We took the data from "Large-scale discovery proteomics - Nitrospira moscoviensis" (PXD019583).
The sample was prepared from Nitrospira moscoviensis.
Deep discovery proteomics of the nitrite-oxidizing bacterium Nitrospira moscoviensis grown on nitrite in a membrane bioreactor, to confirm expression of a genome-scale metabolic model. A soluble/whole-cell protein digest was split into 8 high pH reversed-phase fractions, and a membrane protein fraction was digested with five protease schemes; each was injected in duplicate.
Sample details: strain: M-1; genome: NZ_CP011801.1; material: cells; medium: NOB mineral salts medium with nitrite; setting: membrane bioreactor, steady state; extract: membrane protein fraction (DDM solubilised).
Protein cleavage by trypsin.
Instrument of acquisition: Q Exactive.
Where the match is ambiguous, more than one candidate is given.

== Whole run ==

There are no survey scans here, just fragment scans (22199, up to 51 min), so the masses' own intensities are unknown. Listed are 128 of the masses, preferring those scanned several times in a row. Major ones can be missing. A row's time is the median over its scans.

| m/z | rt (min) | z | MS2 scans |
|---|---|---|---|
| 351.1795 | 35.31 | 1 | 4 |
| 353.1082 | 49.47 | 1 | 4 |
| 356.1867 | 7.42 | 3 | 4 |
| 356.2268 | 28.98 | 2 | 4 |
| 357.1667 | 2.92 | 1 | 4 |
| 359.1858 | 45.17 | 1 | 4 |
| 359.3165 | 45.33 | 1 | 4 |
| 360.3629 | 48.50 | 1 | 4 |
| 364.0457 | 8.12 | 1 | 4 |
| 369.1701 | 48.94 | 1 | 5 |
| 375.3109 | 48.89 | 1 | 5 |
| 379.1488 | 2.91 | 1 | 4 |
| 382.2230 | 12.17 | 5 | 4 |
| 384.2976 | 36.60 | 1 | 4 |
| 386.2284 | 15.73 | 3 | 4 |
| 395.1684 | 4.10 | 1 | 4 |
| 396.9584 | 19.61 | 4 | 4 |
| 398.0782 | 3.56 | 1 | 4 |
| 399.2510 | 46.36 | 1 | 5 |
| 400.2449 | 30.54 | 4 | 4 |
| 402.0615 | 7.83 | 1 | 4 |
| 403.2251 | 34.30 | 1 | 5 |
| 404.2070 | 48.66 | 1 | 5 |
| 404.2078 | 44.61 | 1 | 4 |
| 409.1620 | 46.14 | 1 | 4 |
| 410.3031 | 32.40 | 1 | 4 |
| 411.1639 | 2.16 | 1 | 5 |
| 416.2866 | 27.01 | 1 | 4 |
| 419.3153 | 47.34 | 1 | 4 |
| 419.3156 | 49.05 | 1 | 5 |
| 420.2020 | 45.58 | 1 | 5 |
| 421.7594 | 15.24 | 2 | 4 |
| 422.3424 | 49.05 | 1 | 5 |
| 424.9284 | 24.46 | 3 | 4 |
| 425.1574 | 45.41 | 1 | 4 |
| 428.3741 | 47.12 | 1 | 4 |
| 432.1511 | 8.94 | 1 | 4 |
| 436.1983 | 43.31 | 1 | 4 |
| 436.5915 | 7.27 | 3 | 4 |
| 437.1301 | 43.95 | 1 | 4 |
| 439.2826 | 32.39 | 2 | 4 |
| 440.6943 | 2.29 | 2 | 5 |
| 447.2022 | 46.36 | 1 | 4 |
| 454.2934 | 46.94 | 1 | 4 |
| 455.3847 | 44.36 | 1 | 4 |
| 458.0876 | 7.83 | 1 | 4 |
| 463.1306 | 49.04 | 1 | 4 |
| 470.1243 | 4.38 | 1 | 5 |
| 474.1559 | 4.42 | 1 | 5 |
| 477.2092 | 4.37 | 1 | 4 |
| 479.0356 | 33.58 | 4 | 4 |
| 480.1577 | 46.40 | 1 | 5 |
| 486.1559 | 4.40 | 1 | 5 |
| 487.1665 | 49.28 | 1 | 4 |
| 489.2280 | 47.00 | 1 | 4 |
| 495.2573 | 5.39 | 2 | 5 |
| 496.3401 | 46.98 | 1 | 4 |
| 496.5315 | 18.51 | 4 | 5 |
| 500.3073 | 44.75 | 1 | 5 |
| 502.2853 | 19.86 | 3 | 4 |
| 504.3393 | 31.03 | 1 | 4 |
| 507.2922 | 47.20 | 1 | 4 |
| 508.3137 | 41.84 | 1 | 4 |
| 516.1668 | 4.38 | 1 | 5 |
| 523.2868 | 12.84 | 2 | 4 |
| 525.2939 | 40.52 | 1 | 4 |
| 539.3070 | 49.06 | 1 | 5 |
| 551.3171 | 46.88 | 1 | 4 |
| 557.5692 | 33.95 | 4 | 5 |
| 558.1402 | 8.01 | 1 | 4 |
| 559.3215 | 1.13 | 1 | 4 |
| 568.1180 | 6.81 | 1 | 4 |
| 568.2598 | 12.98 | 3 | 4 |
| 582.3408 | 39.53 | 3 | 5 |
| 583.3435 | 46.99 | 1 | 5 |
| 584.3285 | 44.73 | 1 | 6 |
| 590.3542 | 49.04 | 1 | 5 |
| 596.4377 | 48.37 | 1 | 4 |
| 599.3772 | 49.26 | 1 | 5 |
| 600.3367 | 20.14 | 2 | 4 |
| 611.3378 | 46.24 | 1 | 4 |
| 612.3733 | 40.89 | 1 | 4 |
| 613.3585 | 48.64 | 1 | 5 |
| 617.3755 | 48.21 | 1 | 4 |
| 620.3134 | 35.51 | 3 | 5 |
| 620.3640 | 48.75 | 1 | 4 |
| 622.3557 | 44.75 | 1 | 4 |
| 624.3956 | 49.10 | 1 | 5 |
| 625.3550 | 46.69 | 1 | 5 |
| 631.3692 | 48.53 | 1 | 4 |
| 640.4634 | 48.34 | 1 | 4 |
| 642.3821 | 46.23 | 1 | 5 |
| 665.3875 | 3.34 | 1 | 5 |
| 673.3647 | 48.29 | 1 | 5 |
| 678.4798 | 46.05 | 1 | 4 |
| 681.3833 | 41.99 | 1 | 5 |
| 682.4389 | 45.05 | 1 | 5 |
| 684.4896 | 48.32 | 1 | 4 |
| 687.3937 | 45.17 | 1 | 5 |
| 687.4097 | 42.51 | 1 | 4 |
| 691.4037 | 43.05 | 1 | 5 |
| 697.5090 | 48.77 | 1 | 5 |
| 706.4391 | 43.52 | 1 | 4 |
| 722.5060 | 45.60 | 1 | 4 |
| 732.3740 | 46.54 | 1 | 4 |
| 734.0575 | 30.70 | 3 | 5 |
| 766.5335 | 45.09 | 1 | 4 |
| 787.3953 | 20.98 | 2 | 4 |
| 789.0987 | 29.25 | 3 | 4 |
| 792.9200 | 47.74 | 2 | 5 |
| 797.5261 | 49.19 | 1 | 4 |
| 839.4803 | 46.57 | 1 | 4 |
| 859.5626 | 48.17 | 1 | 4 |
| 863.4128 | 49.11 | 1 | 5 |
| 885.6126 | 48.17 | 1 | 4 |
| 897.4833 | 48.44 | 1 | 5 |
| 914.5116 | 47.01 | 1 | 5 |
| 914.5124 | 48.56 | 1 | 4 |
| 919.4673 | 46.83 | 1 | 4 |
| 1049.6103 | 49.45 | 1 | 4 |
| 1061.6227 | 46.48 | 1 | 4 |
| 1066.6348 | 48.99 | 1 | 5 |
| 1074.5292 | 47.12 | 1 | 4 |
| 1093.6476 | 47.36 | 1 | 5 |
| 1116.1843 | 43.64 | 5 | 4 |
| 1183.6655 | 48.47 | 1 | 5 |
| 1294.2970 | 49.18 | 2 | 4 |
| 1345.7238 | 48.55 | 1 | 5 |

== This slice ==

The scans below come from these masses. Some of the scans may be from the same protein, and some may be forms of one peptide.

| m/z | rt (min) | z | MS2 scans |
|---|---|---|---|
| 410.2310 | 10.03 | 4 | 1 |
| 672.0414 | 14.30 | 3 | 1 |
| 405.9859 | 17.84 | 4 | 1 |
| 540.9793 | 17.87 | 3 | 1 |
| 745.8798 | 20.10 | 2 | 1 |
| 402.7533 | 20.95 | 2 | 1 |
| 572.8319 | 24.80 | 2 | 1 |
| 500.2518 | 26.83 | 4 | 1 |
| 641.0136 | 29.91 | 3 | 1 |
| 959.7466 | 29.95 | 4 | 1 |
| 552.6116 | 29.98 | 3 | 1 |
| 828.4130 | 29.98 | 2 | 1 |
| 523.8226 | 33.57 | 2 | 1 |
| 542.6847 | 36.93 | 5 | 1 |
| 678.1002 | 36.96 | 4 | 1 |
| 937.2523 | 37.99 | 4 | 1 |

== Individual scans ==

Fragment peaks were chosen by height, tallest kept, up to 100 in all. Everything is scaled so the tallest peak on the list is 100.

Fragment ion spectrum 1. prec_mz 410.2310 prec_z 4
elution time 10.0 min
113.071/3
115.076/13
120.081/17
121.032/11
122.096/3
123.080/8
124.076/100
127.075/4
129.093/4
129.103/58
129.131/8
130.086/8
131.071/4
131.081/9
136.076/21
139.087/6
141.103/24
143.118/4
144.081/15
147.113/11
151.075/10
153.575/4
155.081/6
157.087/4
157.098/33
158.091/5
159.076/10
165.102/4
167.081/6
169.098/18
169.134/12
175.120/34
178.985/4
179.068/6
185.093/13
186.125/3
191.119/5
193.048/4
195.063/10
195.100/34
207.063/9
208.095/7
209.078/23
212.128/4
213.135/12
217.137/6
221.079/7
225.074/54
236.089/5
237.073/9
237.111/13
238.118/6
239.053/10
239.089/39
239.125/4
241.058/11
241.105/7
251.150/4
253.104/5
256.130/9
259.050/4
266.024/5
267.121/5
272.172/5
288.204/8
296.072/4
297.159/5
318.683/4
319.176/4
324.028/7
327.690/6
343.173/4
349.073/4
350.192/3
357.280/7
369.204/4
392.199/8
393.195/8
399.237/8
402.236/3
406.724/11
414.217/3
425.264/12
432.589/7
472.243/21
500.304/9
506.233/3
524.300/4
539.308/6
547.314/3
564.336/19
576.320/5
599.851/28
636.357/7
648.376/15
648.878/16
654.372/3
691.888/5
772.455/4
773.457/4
Ion assignments:
175.120 y1 +R
288.204 y2 +L
425.264 y3 +H
213.135 y3^2
772.455 y6 +PLH
500.304 y8^2 +AR
564.336 y9^2 +Q
599.851 y10^2 +A
648.376 y11^2 +P
432.589 y11^3
691.888 y12^2 +S
185.093 b2 +SP
256.130 b3 +A
158.091 y1-NH3
167.081 b2-H2O
238.118 b3-H2O
157.098 a2
297.159 int. PAQ
648.878 y11^2 iso1
Candidate: SPASPAQARPLHHLR
Estimated confidence: near certain, 99%
Likely also present: KNVGPVPGIGHR, charge 3, m/z 410.91; its peaks: y3 369.204, b4 399.237, y5 539.308, y6 636.357

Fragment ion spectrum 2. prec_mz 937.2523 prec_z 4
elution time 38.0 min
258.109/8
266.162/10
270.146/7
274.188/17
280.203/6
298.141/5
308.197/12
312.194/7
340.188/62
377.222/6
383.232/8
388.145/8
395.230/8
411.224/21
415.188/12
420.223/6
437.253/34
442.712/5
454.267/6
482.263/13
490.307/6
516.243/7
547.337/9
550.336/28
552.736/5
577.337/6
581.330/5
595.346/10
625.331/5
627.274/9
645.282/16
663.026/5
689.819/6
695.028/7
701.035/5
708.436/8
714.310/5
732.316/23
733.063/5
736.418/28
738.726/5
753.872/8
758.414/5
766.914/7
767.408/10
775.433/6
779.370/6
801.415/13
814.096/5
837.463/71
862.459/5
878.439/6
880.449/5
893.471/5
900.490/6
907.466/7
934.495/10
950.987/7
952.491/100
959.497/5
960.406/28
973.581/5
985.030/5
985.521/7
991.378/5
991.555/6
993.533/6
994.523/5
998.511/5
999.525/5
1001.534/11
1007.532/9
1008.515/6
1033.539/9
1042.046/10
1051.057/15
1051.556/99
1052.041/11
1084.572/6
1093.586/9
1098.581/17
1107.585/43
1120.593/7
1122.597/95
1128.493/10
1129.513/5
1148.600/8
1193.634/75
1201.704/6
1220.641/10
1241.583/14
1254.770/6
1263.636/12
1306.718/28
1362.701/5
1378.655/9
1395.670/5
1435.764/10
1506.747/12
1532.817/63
Ion assignments:
274.188 y2 +VR
437.253 y3 +Y
550.336 y4 +L
736.418 y5 +W
837.463 y6 +T
952.491 y7 +D
1051.556 y8 +V
1122.597 y9 +A
1193.634 y10 +A
1306.718 y11 +L
1435.764 y12 +E
1532.817 y13 +P
766.914 y13^2
388.145 b4
516.243 b5 +K
645.282 b6 +E
732.316 b7 +S
415.188 b8^2 +P
960.406 b9 +M
1128.493 b11 +PA
1241.583 b12 +I
1378.655 b13 +H
689.819 b13^2
1506.747 b14 +K
753.872 b14^2
907.466 b17^2 +PPI
950.987 b18^2 +S
1007.532 b19^2 +L
1051.057 b20^2 +S
701.035 b20^3
1107.585 b21^2 +L
738.726 b21^3
1220.641 b23^2 +PE
814.096 b23^3
420.223 y3-NH3
934.495 y7-H2O
1033.539 y8-H2O
627.274 b6-H2O
714.310 b7-H2O
998.511 b19-H2O^2
1042.046 b20-H2O^2
1098.581 b21-H2O^2
266.162 int. HK
308.197 int. PPI
340.188 int. LPE
395.230 int. PPIS
411.224 int. PELA
482.263 int. PELAA
547.337 int. PAIHK
581.330 int. PELAAV
595.346 int. PPISLS
767.408 y13^2 iso1
Candidate: GTNDKESPMPAIHKPPISLSLPELAAVDTWLYVR
Estimated confidence: near certain, 99%

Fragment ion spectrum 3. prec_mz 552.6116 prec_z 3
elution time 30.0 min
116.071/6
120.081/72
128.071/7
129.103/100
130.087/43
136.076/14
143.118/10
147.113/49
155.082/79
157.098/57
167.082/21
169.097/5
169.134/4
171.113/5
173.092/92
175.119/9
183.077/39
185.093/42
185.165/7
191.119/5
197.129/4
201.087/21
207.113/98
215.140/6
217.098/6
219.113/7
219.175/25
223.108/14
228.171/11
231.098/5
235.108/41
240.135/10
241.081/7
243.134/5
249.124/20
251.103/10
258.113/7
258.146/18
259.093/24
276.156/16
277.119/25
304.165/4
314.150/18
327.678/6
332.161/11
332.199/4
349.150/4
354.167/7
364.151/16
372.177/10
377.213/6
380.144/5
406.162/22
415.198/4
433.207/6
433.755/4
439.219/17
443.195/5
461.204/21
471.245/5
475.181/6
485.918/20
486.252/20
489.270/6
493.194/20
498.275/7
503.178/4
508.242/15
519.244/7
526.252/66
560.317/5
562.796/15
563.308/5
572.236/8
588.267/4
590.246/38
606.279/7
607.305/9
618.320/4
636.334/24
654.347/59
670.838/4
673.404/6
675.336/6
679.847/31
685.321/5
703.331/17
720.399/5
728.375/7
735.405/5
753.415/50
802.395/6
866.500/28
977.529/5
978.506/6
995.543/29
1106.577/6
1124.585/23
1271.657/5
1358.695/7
Ion assignments:
147.113 y1 +K
276.156 y2 +E
439.219 y3 +Y
526.252 y4 +S
654.347 y5 +K
327.678 y5^2
753.415 y6 +V
377.213 y6^2
866.500 y7 +I
433.755 y7^2
995.543 y8 +E
498.275 y8^2
1124.585 y9 +E
562.796 y9^2
1271.657 y10 +F
636.334 y10^2
1358.695 y11 +S
679.847 y11^2
728.375 y12^2 +P
485.918 y12^3
201.087 b2 +EA
129.103 y1-H2O
130.087 y1-NH3
258.146 y2-H2O
508.242 y4-H2O
735.405 y6-H2O
977.529 y8-H2O
489.270 y8-H2O^2
1106.577 y9-H2O
670.838 y11-H2O^2
183.077 b2-H2O
173.092 a2
157.098 int. PS-CO
167.082 int. PS-H2O
169.097 int. AP
185.093 int. PS
207.113 int. SF-CO
215.140 int. EI-CO
217.098 int. SF-H2O
223.108 int. SY-CO
228.171 int. VK
231.098 int. EE-CO
235.108 int. SF
241.081 int. EE-H2O
243.134 int. EI
249.124 int. FE-CO
251.103 int. SY
259.093 int. EE
277.119 int. FE
314.150 int. PSF-H2O
332.161 int. PSF
354.167 int. EEI-H2O
364.151 int. SFE
372.177 int. EEI
380.144 int. SYE
406.162 int. FEE
461.204 int. PSFE
471.245 int. EEIV
493.194 int. SFEE
519.244 int. FEEI
590.246 int. PSFEE
703.331 int. PSFEEI
120.081 imm. F
136.076 imm. Y
486.252 y12^3 iso1
Candidate: EAPSFEEIVKSYEK
Estimated confidence: near certain, 99%

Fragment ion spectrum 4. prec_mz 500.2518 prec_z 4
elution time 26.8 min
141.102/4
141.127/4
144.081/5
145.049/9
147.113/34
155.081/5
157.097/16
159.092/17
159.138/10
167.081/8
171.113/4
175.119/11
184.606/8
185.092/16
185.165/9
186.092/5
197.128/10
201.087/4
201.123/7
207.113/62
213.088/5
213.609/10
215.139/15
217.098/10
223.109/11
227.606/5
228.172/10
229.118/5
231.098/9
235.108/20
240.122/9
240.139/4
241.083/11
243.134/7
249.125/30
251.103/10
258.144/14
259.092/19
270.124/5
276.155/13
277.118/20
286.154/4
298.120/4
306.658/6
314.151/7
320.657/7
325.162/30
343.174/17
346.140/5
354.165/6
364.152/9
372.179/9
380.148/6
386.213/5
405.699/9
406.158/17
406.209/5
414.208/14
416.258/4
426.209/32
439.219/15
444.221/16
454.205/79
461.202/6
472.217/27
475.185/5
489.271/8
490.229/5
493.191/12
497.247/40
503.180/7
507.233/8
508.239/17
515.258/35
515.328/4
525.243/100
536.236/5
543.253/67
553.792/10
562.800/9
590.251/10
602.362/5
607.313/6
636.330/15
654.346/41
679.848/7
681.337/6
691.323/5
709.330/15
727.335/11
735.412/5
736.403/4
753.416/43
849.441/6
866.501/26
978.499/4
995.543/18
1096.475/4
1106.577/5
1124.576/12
Against scan 3, the neutral mass is about 342.17 Da heavier. Shared peaks include that scan's y5, y6, y7, y8, y9, y9^2, y10^2 and y11^2. Shifted by that mass: that scan's b2 to 543.253 (b5 here).
Ion assignments:
147.113 y1 +K
276.155 y2 +E
439.219 y3 +Y
654.346 y5 +KS
753.416 y6 +V
866.501 y7 +I
995.543 y8 +E
1124.576 y9 +E
562.800 y9^2
636.330 y10^2 +F
679.848 y11^2 +S
343.174 b3 +EGR
472.217 b4 +E
543.253 b5 +A
320.657 b6^2 +P
727.335 b7 +S
258.144 y2-H2O
508.239 y4-H2O
735.412 y6-H2O
489.271 y8-H2O^2
1106.577 y9-H2O
553.792 y9-H2O^2
325.162 b3-H2O
454.205 b4-H2O
227.606 b4-H2O^2
525.243 b5-H2O
709.330 b7-H2O
444.221 a4
515.258 a5
157.097 int. PS-CO
167.081 int. PS-H2O
185.092 int. PS
201.087 int. EA
207.113 int. SF-CO
215.139 int. EI-CO
217.098 int. SF-H2O
223.109 int. SY-CO
228.172 int. VK
231.098 int. EE-CO
235.108 int. SF
241.083 int. EE-H2O
243.134 int. EI
249.125 int. FE-CO
251.103 int. SY
259.092 int. EE
277.118 int. FE
286.154 int. RE
346.140 int. SFE-H2O
354.165 int. EEI-H2O
364.152 int. SFE
372.179 int. EEI
380.148 int. SYE
414.208 int. GREA
461.202 int. PSFE
493.191 int. SFEE
590.251 int. PSFEE
Candidate: EGREAPSFEEIVKSYEK
Estimated confidence: near certain, 99%

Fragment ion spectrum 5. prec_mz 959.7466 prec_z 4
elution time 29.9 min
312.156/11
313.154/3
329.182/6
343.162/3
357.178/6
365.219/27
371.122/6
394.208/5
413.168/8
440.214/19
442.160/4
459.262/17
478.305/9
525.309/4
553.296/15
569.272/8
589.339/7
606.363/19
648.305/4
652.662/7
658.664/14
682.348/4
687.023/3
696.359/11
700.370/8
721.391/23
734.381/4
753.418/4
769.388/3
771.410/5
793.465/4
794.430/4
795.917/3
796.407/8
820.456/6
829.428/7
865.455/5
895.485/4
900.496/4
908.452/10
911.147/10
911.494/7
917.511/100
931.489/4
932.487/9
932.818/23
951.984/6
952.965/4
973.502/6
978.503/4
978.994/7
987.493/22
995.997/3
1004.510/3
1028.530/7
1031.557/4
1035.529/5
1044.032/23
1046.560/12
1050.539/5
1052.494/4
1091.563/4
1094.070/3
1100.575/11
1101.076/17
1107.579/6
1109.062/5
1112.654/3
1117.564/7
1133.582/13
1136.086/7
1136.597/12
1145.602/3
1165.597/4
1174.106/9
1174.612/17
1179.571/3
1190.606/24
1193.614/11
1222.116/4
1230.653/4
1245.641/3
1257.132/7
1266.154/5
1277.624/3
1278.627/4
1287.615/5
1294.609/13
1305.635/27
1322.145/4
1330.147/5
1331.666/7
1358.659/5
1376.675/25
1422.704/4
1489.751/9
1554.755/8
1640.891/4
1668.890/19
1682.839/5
Ion assignments:
365.219 y3 +FAK
478.305 y4 +I
606.363 y5 +Q
721.391 y6 +D
820.456 y7 +V
917.511 y8 +P
459.262 y8^2
1046.560 y9 +E
1133.582 y10 +S
1190.606 y11 +G
1305.635 y12 +D
1376.675 y13 +A
1489.751 y14 +L
829.428 b7
1554.755 b13
1682.839 b14 +K
1117.564 b21^2
1174.106 b22^2 +L
1230.653 b23^2 +L
1266.154 b24^2 +A
589.339 y5-NH3
900.496 y8-NH3
1028.530 y9-H2O
1287.615 y12-H2O
1358.659 y13-H2O
908.452 b8-H2O
1165.597 b10-NH3
1422.704 b12-NH3
1109.062 b21-NH3^2
312.156 int. PVD
343.162 int. VDQ
357.178 int. DQI
394.208 int. PAGPA
413.168 int. PEAD
440.214 int. PVDQ
553.296 int. PVDQI
569.272 int. PEADR
700.370 int. PVDQIF
1174.612 b22^2 iso1
Candidate: FIPEADRPKQQEDKPAGPASALLADGSEPVDQIFAK
Estimated confidence: very likely, 90%

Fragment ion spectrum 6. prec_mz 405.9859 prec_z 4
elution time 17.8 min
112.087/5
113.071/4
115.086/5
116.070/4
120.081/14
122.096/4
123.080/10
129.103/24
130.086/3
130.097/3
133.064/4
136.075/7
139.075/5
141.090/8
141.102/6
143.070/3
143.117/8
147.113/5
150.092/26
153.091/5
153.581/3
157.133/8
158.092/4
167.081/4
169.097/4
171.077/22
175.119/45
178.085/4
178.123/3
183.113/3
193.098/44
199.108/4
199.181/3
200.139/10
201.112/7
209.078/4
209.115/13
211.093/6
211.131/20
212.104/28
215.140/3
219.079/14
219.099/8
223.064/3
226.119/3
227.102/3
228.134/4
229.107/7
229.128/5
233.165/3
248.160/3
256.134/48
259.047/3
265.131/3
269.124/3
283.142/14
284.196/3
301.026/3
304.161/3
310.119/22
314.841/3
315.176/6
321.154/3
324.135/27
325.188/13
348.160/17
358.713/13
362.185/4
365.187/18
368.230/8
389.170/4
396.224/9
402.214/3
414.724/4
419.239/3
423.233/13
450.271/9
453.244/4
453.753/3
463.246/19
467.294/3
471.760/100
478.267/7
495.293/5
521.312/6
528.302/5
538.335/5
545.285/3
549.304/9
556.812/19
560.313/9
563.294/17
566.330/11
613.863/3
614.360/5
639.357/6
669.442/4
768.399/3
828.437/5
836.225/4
Ion assignments:
175.119 y1 +R
304.161 y2 +E
560.313 y5 +AGK
358.713 y6^2 +R
423.233 y7^2 +E
471.760 y8^2 +P
314.841 y8^3
528.302 y9^2 +L
556.812 y10^2 +G
169.097 b2 +AP
283.142 b3 +N
396.224 b4 +L
566.330 b6 +LG
158.092 y1-NH3
828.437 y7-NH3
414.724 y7-NH3^2
463.246 y8-NH3^2
265.131 b3-H2O
549.304 b6-NH3
141.102 a2
368.230 a4
538.335 a6
284.196 int. LLG
325.188 int. PNL
495.293 int. PNLLG
639.357 int. PERAGK
112.087 imm. R-NH3
Candidate: APNLLGLPERAGKER
Estimated confidence: near certain, 99%

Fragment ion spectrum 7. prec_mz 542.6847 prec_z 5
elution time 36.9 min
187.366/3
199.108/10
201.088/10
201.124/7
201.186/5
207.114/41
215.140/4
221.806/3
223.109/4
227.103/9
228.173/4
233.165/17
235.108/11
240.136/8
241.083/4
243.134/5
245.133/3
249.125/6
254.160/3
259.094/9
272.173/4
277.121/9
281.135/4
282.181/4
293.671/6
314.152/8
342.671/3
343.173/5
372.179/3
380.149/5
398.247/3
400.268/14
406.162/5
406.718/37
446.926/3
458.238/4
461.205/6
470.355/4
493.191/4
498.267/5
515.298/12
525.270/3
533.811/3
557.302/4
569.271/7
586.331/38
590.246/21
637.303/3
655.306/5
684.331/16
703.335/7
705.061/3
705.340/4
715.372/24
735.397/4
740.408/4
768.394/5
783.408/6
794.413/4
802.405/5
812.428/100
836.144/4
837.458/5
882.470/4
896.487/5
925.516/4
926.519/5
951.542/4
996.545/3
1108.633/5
Ion assignments:
400.268 y3 +RPK
515.298 y4 +D
586.331 y5 +A
293.671 y5^2
715.372 y6 +E
812.428 y7 +P
406.718 y7^2
925.516 y8 +I
498.267 y12^3
201.088 b2 +EA
794.413 y7-H2O
951.542 y16-H2O^2
199.108 int. PE-CO
207.114 int. SF-CO
215.140 int. EI-CO
227.103 int. PE
228.173 int. VK
235.108 int. SF
241.083 int. EE-H2O
243.134 int. EI
249.125 int. FE-CO
254.160 int. RP
259.094 int. EE
277.121 int. FE
343.173 int. ADR
372.179 int. EEI
380.149 int. SYE
406.162 int. FEE
461.205 int. PSFE
493.191 int. SFEE
569.271 int. PEADR
590.246 int. PSFEE
703.335 int. PSFEEI
Candidate: EAPSFEEIVKSYEKFIPEADRPK
Estimated confidence: very likely, 90%

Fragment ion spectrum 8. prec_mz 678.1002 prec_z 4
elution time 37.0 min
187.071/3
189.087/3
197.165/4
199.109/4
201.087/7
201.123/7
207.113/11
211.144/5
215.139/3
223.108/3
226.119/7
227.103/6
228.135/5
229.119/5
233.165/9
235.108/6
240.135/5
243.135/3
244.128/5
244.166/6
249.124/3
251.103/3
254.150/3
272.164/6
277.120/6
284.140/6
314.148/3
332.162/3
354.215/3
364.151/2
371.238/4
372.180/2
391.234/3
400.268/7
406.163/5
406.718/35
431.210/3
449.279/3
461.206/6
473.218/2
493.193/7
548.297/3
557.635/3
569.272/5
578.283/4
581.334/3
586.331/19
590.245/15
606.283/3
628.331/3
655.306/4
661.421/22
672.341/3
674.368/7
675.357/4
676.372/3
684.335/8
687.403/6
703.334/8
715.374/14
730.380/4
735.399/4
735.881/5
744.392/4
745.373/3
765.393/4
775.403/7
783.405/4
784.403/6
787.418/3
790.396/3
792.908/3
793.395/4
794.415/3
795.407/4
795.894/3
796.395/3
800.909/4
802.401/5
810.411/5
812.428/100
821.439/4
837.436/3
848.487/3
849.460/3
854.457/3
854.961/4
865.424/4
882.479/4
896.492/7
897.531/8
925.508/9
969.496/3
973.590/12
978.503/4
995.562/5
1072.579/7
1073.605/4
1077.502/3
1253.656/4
Same neutral mass as scan 7, at another charge and at about the same time. Shared peaks include scan 7's b2, y3, y5, y6, y7, y7^2 and y8.
Ion assignments:
244.166 y2 +PK
400.268 y3 +R
586.331 y5 +AD
715.374 y6 +E
812.428 y7 +P
406.718 y7^2
925.508 y8 +I
1072.579 y9 +F
854.457 y14^2
201.087 b2 +EA
794.415 y7-H2O
795.407 y7-NH3
314.148 int. PSF-H2O
332.162 int. PSF
364.151 int. SFE
406.163 int. FEE
461.206 int. PSFE
493.193 int. SFEE
569.272 int. PEADR
590.245 int. PSFEE
703.334 int. PSFEEI
854.961 y14^2 iso1
Candidate: EAPSFEEIVKSYEKFIPEADRPK
Estimated confidence: very likely, 90%

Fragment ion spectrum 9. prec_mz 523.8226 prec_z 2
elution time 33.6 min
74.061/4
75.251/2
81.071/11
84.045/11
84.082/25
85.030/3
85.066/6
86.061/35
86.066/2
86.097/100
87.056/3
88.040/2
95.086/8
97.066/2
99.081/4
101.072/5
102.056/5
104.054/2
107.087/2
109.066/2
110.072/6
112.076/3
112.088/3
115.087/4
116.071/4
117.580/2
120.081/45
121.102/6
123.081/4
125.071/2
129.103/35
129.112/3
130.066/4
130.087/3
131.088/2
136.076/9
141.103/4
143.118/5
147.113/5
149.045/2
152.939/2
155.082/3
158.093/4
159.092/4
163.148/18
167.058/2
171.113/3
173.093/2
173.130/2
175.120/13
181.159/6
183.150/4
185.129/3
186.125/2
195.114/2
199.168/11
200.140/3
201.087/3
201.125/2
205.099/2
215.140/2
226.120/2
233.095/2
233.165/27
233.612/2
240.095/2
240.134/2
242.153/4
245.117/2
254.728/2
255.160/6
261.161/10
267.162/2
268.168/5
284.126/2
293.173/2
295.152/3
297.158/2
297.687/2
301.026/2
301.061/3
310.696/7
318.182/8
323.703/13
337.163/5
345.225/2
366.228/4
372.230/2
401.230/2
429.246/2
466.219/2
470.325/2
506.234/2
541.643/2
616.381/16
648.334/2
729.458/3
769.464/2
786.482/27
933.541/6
Ion assignments: no assignments
Candidate: unassigned

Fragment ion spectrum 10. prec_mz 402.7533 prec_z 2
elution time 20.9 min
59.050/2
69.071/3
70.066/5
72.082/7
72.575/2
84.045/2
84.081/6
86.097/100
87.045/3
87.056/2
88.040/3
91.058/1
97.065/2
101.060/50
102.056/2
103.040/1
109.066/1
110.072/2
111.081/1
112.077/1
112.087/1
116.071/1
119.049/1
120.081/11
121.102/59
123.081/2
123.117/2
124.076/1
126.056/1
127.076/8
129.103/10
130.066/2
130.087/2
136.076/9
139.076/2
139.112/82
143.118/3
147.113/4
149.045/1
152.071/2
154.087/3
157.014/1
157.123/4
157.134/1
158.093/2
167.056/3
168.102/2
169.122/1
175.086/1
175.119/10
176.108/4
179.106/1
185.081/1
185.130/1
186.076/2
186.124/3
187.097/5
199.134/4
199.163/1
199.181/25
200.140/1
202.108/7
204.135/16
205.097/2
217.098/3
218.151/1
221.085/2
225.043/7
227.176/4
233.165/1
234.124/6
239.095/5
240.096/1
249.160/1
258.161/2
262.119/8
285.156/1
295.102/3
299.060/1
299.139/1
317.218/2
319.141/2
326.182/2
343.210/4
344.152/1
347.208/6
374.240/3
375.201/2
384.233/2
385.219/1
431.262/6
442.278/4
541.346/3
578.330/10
Ion assignments:
147.113 y1 +K
204.135 y2 +G
317.218 y3 +I
578.330 y6 +FGG
227.176 b2 +II
374.240 b3 +F
431.262 b4 +G
129.103 y1-H2O
130.087 y1-NH3
186.124 y2-H2O
199.181 a2
262.119 int. FGG
285.156 int. GGIG
375.201 int. IFGG
84.081 imm. K-NH3
86.097 imm. L/I
120.081 imm. F
Candidate: IIFGGIGK
Estimated confidence: near certain, 99%

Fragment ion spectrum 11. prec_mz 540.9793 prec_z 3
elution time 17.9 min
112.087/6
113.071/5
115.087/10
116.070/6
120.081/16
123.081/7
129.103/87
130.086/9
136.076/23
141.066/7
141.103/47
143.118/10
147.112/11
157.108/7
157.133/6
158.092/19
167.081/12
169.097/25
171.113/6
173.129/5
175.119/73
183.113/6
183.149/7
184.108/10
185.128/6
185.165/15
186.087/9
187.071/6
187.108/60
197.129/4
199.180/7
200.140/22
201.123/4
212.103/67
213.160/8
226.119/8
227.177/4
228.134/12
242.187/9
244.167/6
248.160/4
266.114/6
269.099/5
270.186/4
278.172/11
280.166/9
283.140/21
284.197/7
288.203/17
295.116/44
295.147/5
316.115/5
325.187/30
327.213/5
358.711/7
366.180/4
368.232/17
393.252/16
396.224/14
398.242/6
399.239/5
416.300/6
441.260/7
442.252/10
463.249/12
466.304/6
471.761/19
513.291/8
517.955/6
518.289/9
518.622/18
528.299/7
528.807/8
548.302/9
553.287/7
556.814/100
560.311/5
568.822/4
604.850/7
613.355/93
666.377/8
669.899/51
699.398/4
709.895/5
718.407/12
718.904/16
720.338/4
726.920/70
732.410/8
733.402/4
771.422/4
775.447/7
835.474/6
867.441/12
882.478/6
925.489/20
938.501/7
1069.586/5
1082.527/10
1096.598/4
Same neutral mass as scan 6, at another charge and at about the same time. The peaks in common include that scan's b3, b4, y1, y5, y6^2, y8^2, y9^2 and y10^2.
Ion assignments:
175.119 y1 +R
560.311 y5
358.711 y6^2 +R
471.761 y8^2 +PE
528.299 y9^2 +L
556.814 y10^2 +G
613.355 y11^2 +L
669.899 y12^2 +L
726.920 y13^2 +N
775.447 y14^2 +P
169.097 b2 +AP
283.140 b3 +N
396.224 b4 +L
157.108 y1-H2O
158.092 y1-NH3
699.398 y6-NH3
925.489 y8-NH3
463.249 y8-NH3^2
548.302 y10-NH3^2
718.407 y13-NH3^2
266.114 b3-NH3
141.103 a2
368.232 a4
143.118 int. LG-CO
171.113 int. LG
184.108 int. PN-CO
199.180 int. LL-CO
200.140 int. NL-CO
212.103 int. PN
227.177 int. LL
228.134 int. NL
284.197 int. LLG
325.187 int. PNL
398.242 int. NLLG
112.087 imm. R-NH3
718.904 y13-NH3^2 iso1
Candidate: APNLLGLPERAGKER
Estimated confidence: near certain, 99%

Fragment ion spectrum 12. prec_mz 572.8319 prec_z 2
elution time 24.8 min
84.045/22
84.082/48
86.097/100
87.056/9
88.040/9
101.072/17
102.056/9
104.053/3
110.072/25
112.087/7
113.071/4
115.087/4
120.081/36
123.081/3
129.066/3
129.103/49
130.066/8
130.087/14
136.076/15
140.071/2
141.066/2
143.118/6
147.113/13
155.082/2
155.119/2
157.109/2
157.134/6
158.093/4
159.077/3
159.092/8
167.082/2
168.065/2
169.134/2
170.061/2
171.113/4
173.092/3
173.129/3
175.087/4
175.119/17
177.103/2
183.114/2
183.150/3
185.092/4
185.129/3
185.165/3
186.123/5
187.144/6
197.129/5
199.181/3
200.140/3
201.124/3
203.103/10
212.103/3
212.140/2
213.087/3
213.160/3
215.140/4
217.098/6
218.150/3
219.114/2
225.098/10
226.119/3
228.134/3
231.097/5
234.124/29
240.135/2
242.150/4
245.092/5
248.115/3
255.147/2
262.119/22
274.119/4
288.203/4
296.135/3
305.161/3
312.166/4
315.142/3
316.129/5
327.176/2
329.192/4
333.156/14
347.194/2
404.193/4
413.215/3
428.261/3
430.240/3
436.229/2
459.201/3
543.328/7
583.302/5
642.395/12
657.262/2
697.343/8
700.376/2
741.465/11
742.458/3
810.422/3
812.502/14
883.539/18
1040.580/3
Ion assignments:
175.119 y1 +R
329.192 y3 +GP
430.240 y4 +T
543.328 y5 +L
642.395 y6 +V
741.465 y7 +V
812.502 y8 +A
883.539 y9 +A
262.119 b2 +NF
333.156 b3 +A
404.193 b4 +A
157.109 y1-H2O
158.093 y1-NH3
255.147 y2-NH3
312.166 y3-NH3
413.215 y4-NH3
245.092 b2-NH3
315.142 b3-H2O
316.129 b3-NH3
87.056 a1
234.124 a2
305.161 a3
141.066 int. TG-H2O
143.118 int. AV-CO
155.082 int. GP
159.077 int. TG
171.113 int. AV
185.165 int. VL-CO
187.144 int. LT-CO
197.129 int. LT-H2O
213.160 int. VL
215.140 int. LT
219.114 int. FA
242.150 int. AAV
86.097 imm. L/I
112.087 imm. R-NH3
120.081 imm. F
Candidate: NFAAVVLTGPR
Estimated confidence: near certain, 99%
Likely also present: HSAYDTQTLNFNFR, charge 3, m/z 571.94; its peaks: b2 225.098, b3 296.135, y3 436.229, b4 459.201, y4 583.302, y5 697.343, y6 810.422

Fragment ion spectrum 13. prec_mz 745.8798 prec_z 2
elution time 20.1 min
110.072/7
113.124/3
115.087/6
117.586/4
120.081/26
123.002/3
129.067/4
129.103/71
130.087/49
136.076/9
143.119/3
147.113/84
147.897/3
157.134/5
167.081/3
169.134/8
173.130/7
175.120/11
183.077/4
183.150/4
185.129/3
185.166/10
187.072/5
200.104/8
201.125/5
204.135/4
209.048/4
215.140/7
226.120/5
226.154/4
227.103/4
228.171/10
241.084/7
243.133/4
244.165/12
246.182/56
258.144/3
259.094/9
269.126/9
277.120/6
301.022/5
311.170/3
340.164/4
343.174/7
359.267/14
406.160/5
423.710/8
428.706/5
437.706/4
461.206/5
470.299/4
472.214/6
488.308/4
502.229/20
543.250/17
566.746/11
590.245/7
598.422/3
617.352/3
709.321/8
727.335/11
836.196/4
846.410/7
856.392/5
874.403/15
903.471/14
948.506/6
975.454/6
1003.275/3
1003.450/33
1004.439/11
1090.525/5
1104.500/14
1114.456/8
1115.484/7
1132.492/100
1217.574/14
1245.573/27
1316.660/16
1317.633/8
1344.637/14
Compared with scan 4, this peptide measures about 507.23 Da lighter. Shared peaks include scan 4's b3, b4, b5, b7 and y1. Moved by the same mass: scan 4's y6 to 246.182 (y2 here), y7 to 359.267 (y3 here), y8 to 488.308 (y4 here), y9 to 617.352 (y5 here).
Ion assignments:
147.113 y1 +K
246.182 y2 +V
359.267 y3 +I
488.308 y4 +E
617.352 y5 +E
948.506 y8 +PSF
187.072 b2 +EG
343.174 b3 +R
472.214 b4 +E
543.250 b5 +A
727.335 b7 +PS
874.403 b8 +F
437.706 b8^2
1003.450 b9 +E
502.229 b9^2
1132.492 b10 +E
566.746 b10^2
1245.573 b11 +I
1344.637 b12 +V
129.103 y1-H2O
130.087 y1-NH3
228.171 y2-H2O
470.299 y4-H2O
709.321 b7-H2O
856.392 b8-H2O
428.706 b8-H2O^2
1115.484 b10-NH3
846.410 a8
975.454 a9
1104.500 a10
1217.574 a11
215.140 int. EI-CO
241.084 int. EE-H2O
243.133 int. EI
259.094 int. EE
277.120 int. FE
406.160 int. FEE
461.206 int. PSFE
590.245 int. PSFEE
120.081 imm. F
Candidate: EGREAPSFEEIVK
Estimated confidence: near certain, 98%

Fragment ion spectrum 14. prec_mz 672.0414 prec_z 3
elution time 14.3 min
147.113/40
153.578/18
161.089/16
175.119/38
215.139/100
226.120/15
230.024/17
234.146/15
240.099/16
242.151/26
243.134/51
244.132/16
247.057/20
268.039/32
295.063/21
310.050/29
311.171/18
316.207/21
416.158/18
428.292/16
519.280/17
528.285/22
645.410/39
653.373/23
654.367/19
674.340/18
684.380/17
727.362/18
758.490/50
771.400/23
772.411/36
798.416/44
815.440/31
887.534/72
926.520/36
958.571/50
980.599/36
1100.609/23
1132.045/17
Ion assignments: no assignments
Candidate: not identified

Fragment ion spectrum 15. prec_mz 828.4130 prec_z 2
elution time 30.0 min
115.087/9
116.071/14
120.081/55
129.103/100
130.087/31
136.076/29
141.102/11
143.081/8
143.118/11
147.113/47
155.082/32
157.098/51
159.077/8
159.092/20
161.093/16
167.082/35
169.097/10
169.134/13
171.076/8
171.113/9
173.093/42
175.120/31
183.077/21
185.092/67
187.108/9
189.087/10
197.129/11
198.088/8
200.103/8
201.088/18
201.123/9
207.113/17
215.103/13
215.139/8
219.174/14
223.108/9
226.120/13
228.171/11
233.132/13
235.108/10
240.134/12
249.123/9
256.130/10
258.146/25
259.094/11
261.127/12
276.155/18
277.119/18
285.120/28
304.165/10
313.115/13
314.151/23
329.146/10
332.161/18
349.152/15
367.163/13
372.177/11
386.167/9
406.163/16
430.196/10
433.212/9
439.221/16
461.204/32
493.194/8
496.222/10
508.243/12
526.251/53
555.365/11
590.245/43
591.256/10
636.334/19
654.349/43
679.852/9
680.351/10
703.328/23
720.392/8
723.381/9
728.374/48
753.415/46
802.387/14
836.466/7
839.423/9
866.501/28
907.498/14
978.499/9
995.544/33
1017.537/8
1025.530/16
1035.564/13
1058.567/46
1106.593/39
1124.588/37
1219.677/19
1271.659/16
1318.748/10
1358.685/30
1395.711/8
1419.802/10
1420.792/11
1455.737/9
The same neutral mass as scan 3, at another charge and at about the same time. Recurring here: scan 3's y7, y8, y9, y10, y10^2, y11, y11^2 and y12^2.
Ion assignments:
147.113 y1 +K
276.155 y2 +E
439.221 y3 +Y
526.251 y4 +S
654.349 y5 +K
753.415 y6 +V
866.501 y7 +I
995.544 y8 +E
1124.588 y9 +E
1271.659 y10 +F
636.334 y10^2
1358.685 y11 +S
679.852 y11^2
1455.737 y12 +P
728.374 y12^2
201.088 b2 +EA
129.103 y1-H2O
130.087 y1-NH3
258.146 y2-H2O
508.243 y4-H2O
1106.593 y9-H2O
183.077 b2-H2O
367.163 b4-H2O
173.093 a2
256.130 int. APS
314.151 int. PSF-H2O
332.161 int. PSF
372.177 int. EEI
406.163 int. FEE
461.204 int. PSFE
493.194 int. SFEE
590.245 int. PSFEE
703.328 int. PSFEEI
120.081 imm. F
136.076 imm. Y
680.351 y11^2 iso1
Candidate: EAPSFEEIVKSYEK
Estimated confidence: near certain, 99%

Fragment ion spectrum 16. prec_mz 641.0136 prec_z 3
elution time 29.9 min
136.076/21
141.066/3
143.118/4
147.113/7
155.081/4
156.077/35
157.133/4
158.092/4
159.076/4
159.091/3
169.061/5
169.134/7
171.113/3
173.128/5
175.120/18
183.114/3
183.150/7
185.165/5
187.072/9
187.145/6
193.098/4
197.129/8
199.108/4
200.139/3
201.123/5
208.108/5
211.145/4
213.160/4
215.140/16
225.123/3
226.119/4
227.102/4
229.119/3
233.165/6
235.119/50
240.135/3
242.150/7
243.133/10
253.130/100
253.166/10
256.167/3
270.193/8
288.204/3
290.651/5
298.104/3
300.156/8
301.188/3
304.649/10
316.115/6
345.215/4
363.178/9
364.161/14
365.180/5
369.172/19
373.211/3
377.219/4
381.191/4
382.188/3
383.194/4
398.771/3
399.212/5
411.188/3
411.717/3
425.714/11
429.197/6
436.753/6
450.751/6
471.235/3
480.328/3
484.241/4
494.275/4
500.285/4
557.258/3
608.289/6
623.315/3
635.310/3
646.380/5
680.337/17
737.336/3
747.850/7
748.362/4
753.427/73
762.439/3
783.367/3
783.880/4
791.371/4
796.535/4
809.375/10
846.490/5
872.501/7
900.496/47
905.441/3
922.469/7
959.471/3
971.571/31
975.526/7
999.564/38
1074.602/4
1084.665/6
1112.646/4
Ion assignments:
156.077 y1 +H
253.130 y2 +P
381.191 y3 +Q
494.275 y4 +L
623.315 y5 +E
680.337 y6 +G
809.375 y7 +E
922.469 y8 +I
270.193 b2 +IR
480.328 b4 +PL
753.427 b7 +GTD
377.219 b7^2
900.496 b8 +F
450.751 b8^2
999.564 b9 +V
500.285 b9^2
1112.646 b10 +I
235.119 y2-H2O
363.178 y3-H2O
364.161 y3-NH3
791.371 y7-H2O
905.441 y8-NH3
253.166 b2-NH3
175.120 b3-H2O^2
872.501 a8
971.571 a9
141.066 int. GT-H2O
143.118 int. LG-CO
159.076 int. GT
169.061 int. EG-H2O
171.113 int. LG
183.150 int. PL-CO
185.165 int. VI-CO
187.072 int. EG
211.145 int. PL
213.160 int. VI
215.140 int. IE-CO
225.123 int. IE-H2O
226.119 int. QP
242.150 int. LQ
243.133 int. IE
298.104 int. EGE-H2O
300.156 int. IEG
316.115 int. EGE
429.197 int. IEGE
484.241 int. PLGTD
Candidate: IRPLGTDFVIEGELQPH
Estimated confidence: near certain, 99%

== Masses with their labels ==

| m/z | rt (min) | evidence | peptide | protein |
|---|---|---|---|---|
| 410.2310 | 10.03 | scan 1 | SPASPAQARPLHHLR | ribD |
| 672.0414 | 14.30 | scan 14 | unknown | - |
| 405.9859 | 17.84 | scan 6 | APNLLGLPERAGKER | Putative dihem cytochrome c (A0A0K2GGR8) |
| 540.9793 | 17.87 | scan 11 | APNLLGLPERAGKER | Putative dihem cytochrome c (A0A0K2GGR8) |
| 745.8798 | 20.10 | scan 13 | EGREAPSFEEIVK | Putative dihem cytochrome c (A0A0K2GGR8) |
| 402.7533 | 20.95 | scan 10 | IIFGGIGK | Putative dihem cytochrome c (A0A0K2GGR8) |
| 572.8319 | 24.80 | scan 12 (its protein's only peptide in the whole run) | NFAAVVLTGPR | ATPase (AAA+ superfamily) (A0A0K2GH46) (rests on one peptide) |
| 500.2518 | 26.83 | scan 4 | EGREAPSFEEIVKSYEK | Putative dihem cytochrome c (A0A0K2GGR8) |
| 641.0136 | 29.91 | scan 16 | IRPLGTDFVIEGELQPH | ribD |
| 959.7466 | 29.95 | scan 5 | FIPEADRPKQQEDKPAGPASALLADGSEPVDQIFAK | Putative dihem cytochrome c (A0A0K2GGR8) |
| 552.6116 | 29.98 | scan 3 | EAPSFEEIVKSYEK | Putative dihem cytochrome c (A0A0K2GGR8) |
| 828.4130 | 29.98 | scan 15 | EAPSFEEIVKSYEK | Putative dihem cytochrome c (A0A0K2GGR8) |
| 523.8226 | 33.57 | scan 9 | unknown | - |
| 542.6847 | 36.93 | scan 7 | EAPSFEEIVKSYEKFIPEADRPK | Putative dihem cytochrome c (A0A0K2GGR8) |
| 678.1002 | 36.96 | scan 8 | EAPSFEEIVKSYEKFIPEADRPK | Putative dihem cytochrome c (A0A0K2GGR8) |
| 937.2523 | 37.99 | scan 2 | GTNDKESPMPAIHKPPISLSLPELAAVDTWLYVR | Putative dihem cytochrome c (A0A0K2GGR8) |

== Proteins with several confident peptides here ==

- Scans 1 and 16: 2 peptides of Riboflavin biosynthesis protein RibD (ribD, A0A0K2GFG4). These scans cover residues 315-346 of its 346 residues.
- Scans 2, 3, 4, 5, 6, 7, 8, 10, 11, 13 and 15: 8 peptides of Putative dihem cytochrome c (NITMOv2_3642, A0A0K2GGR8). These scans cover residues 147-154, 181-195 and 249-335 of its 437 residues.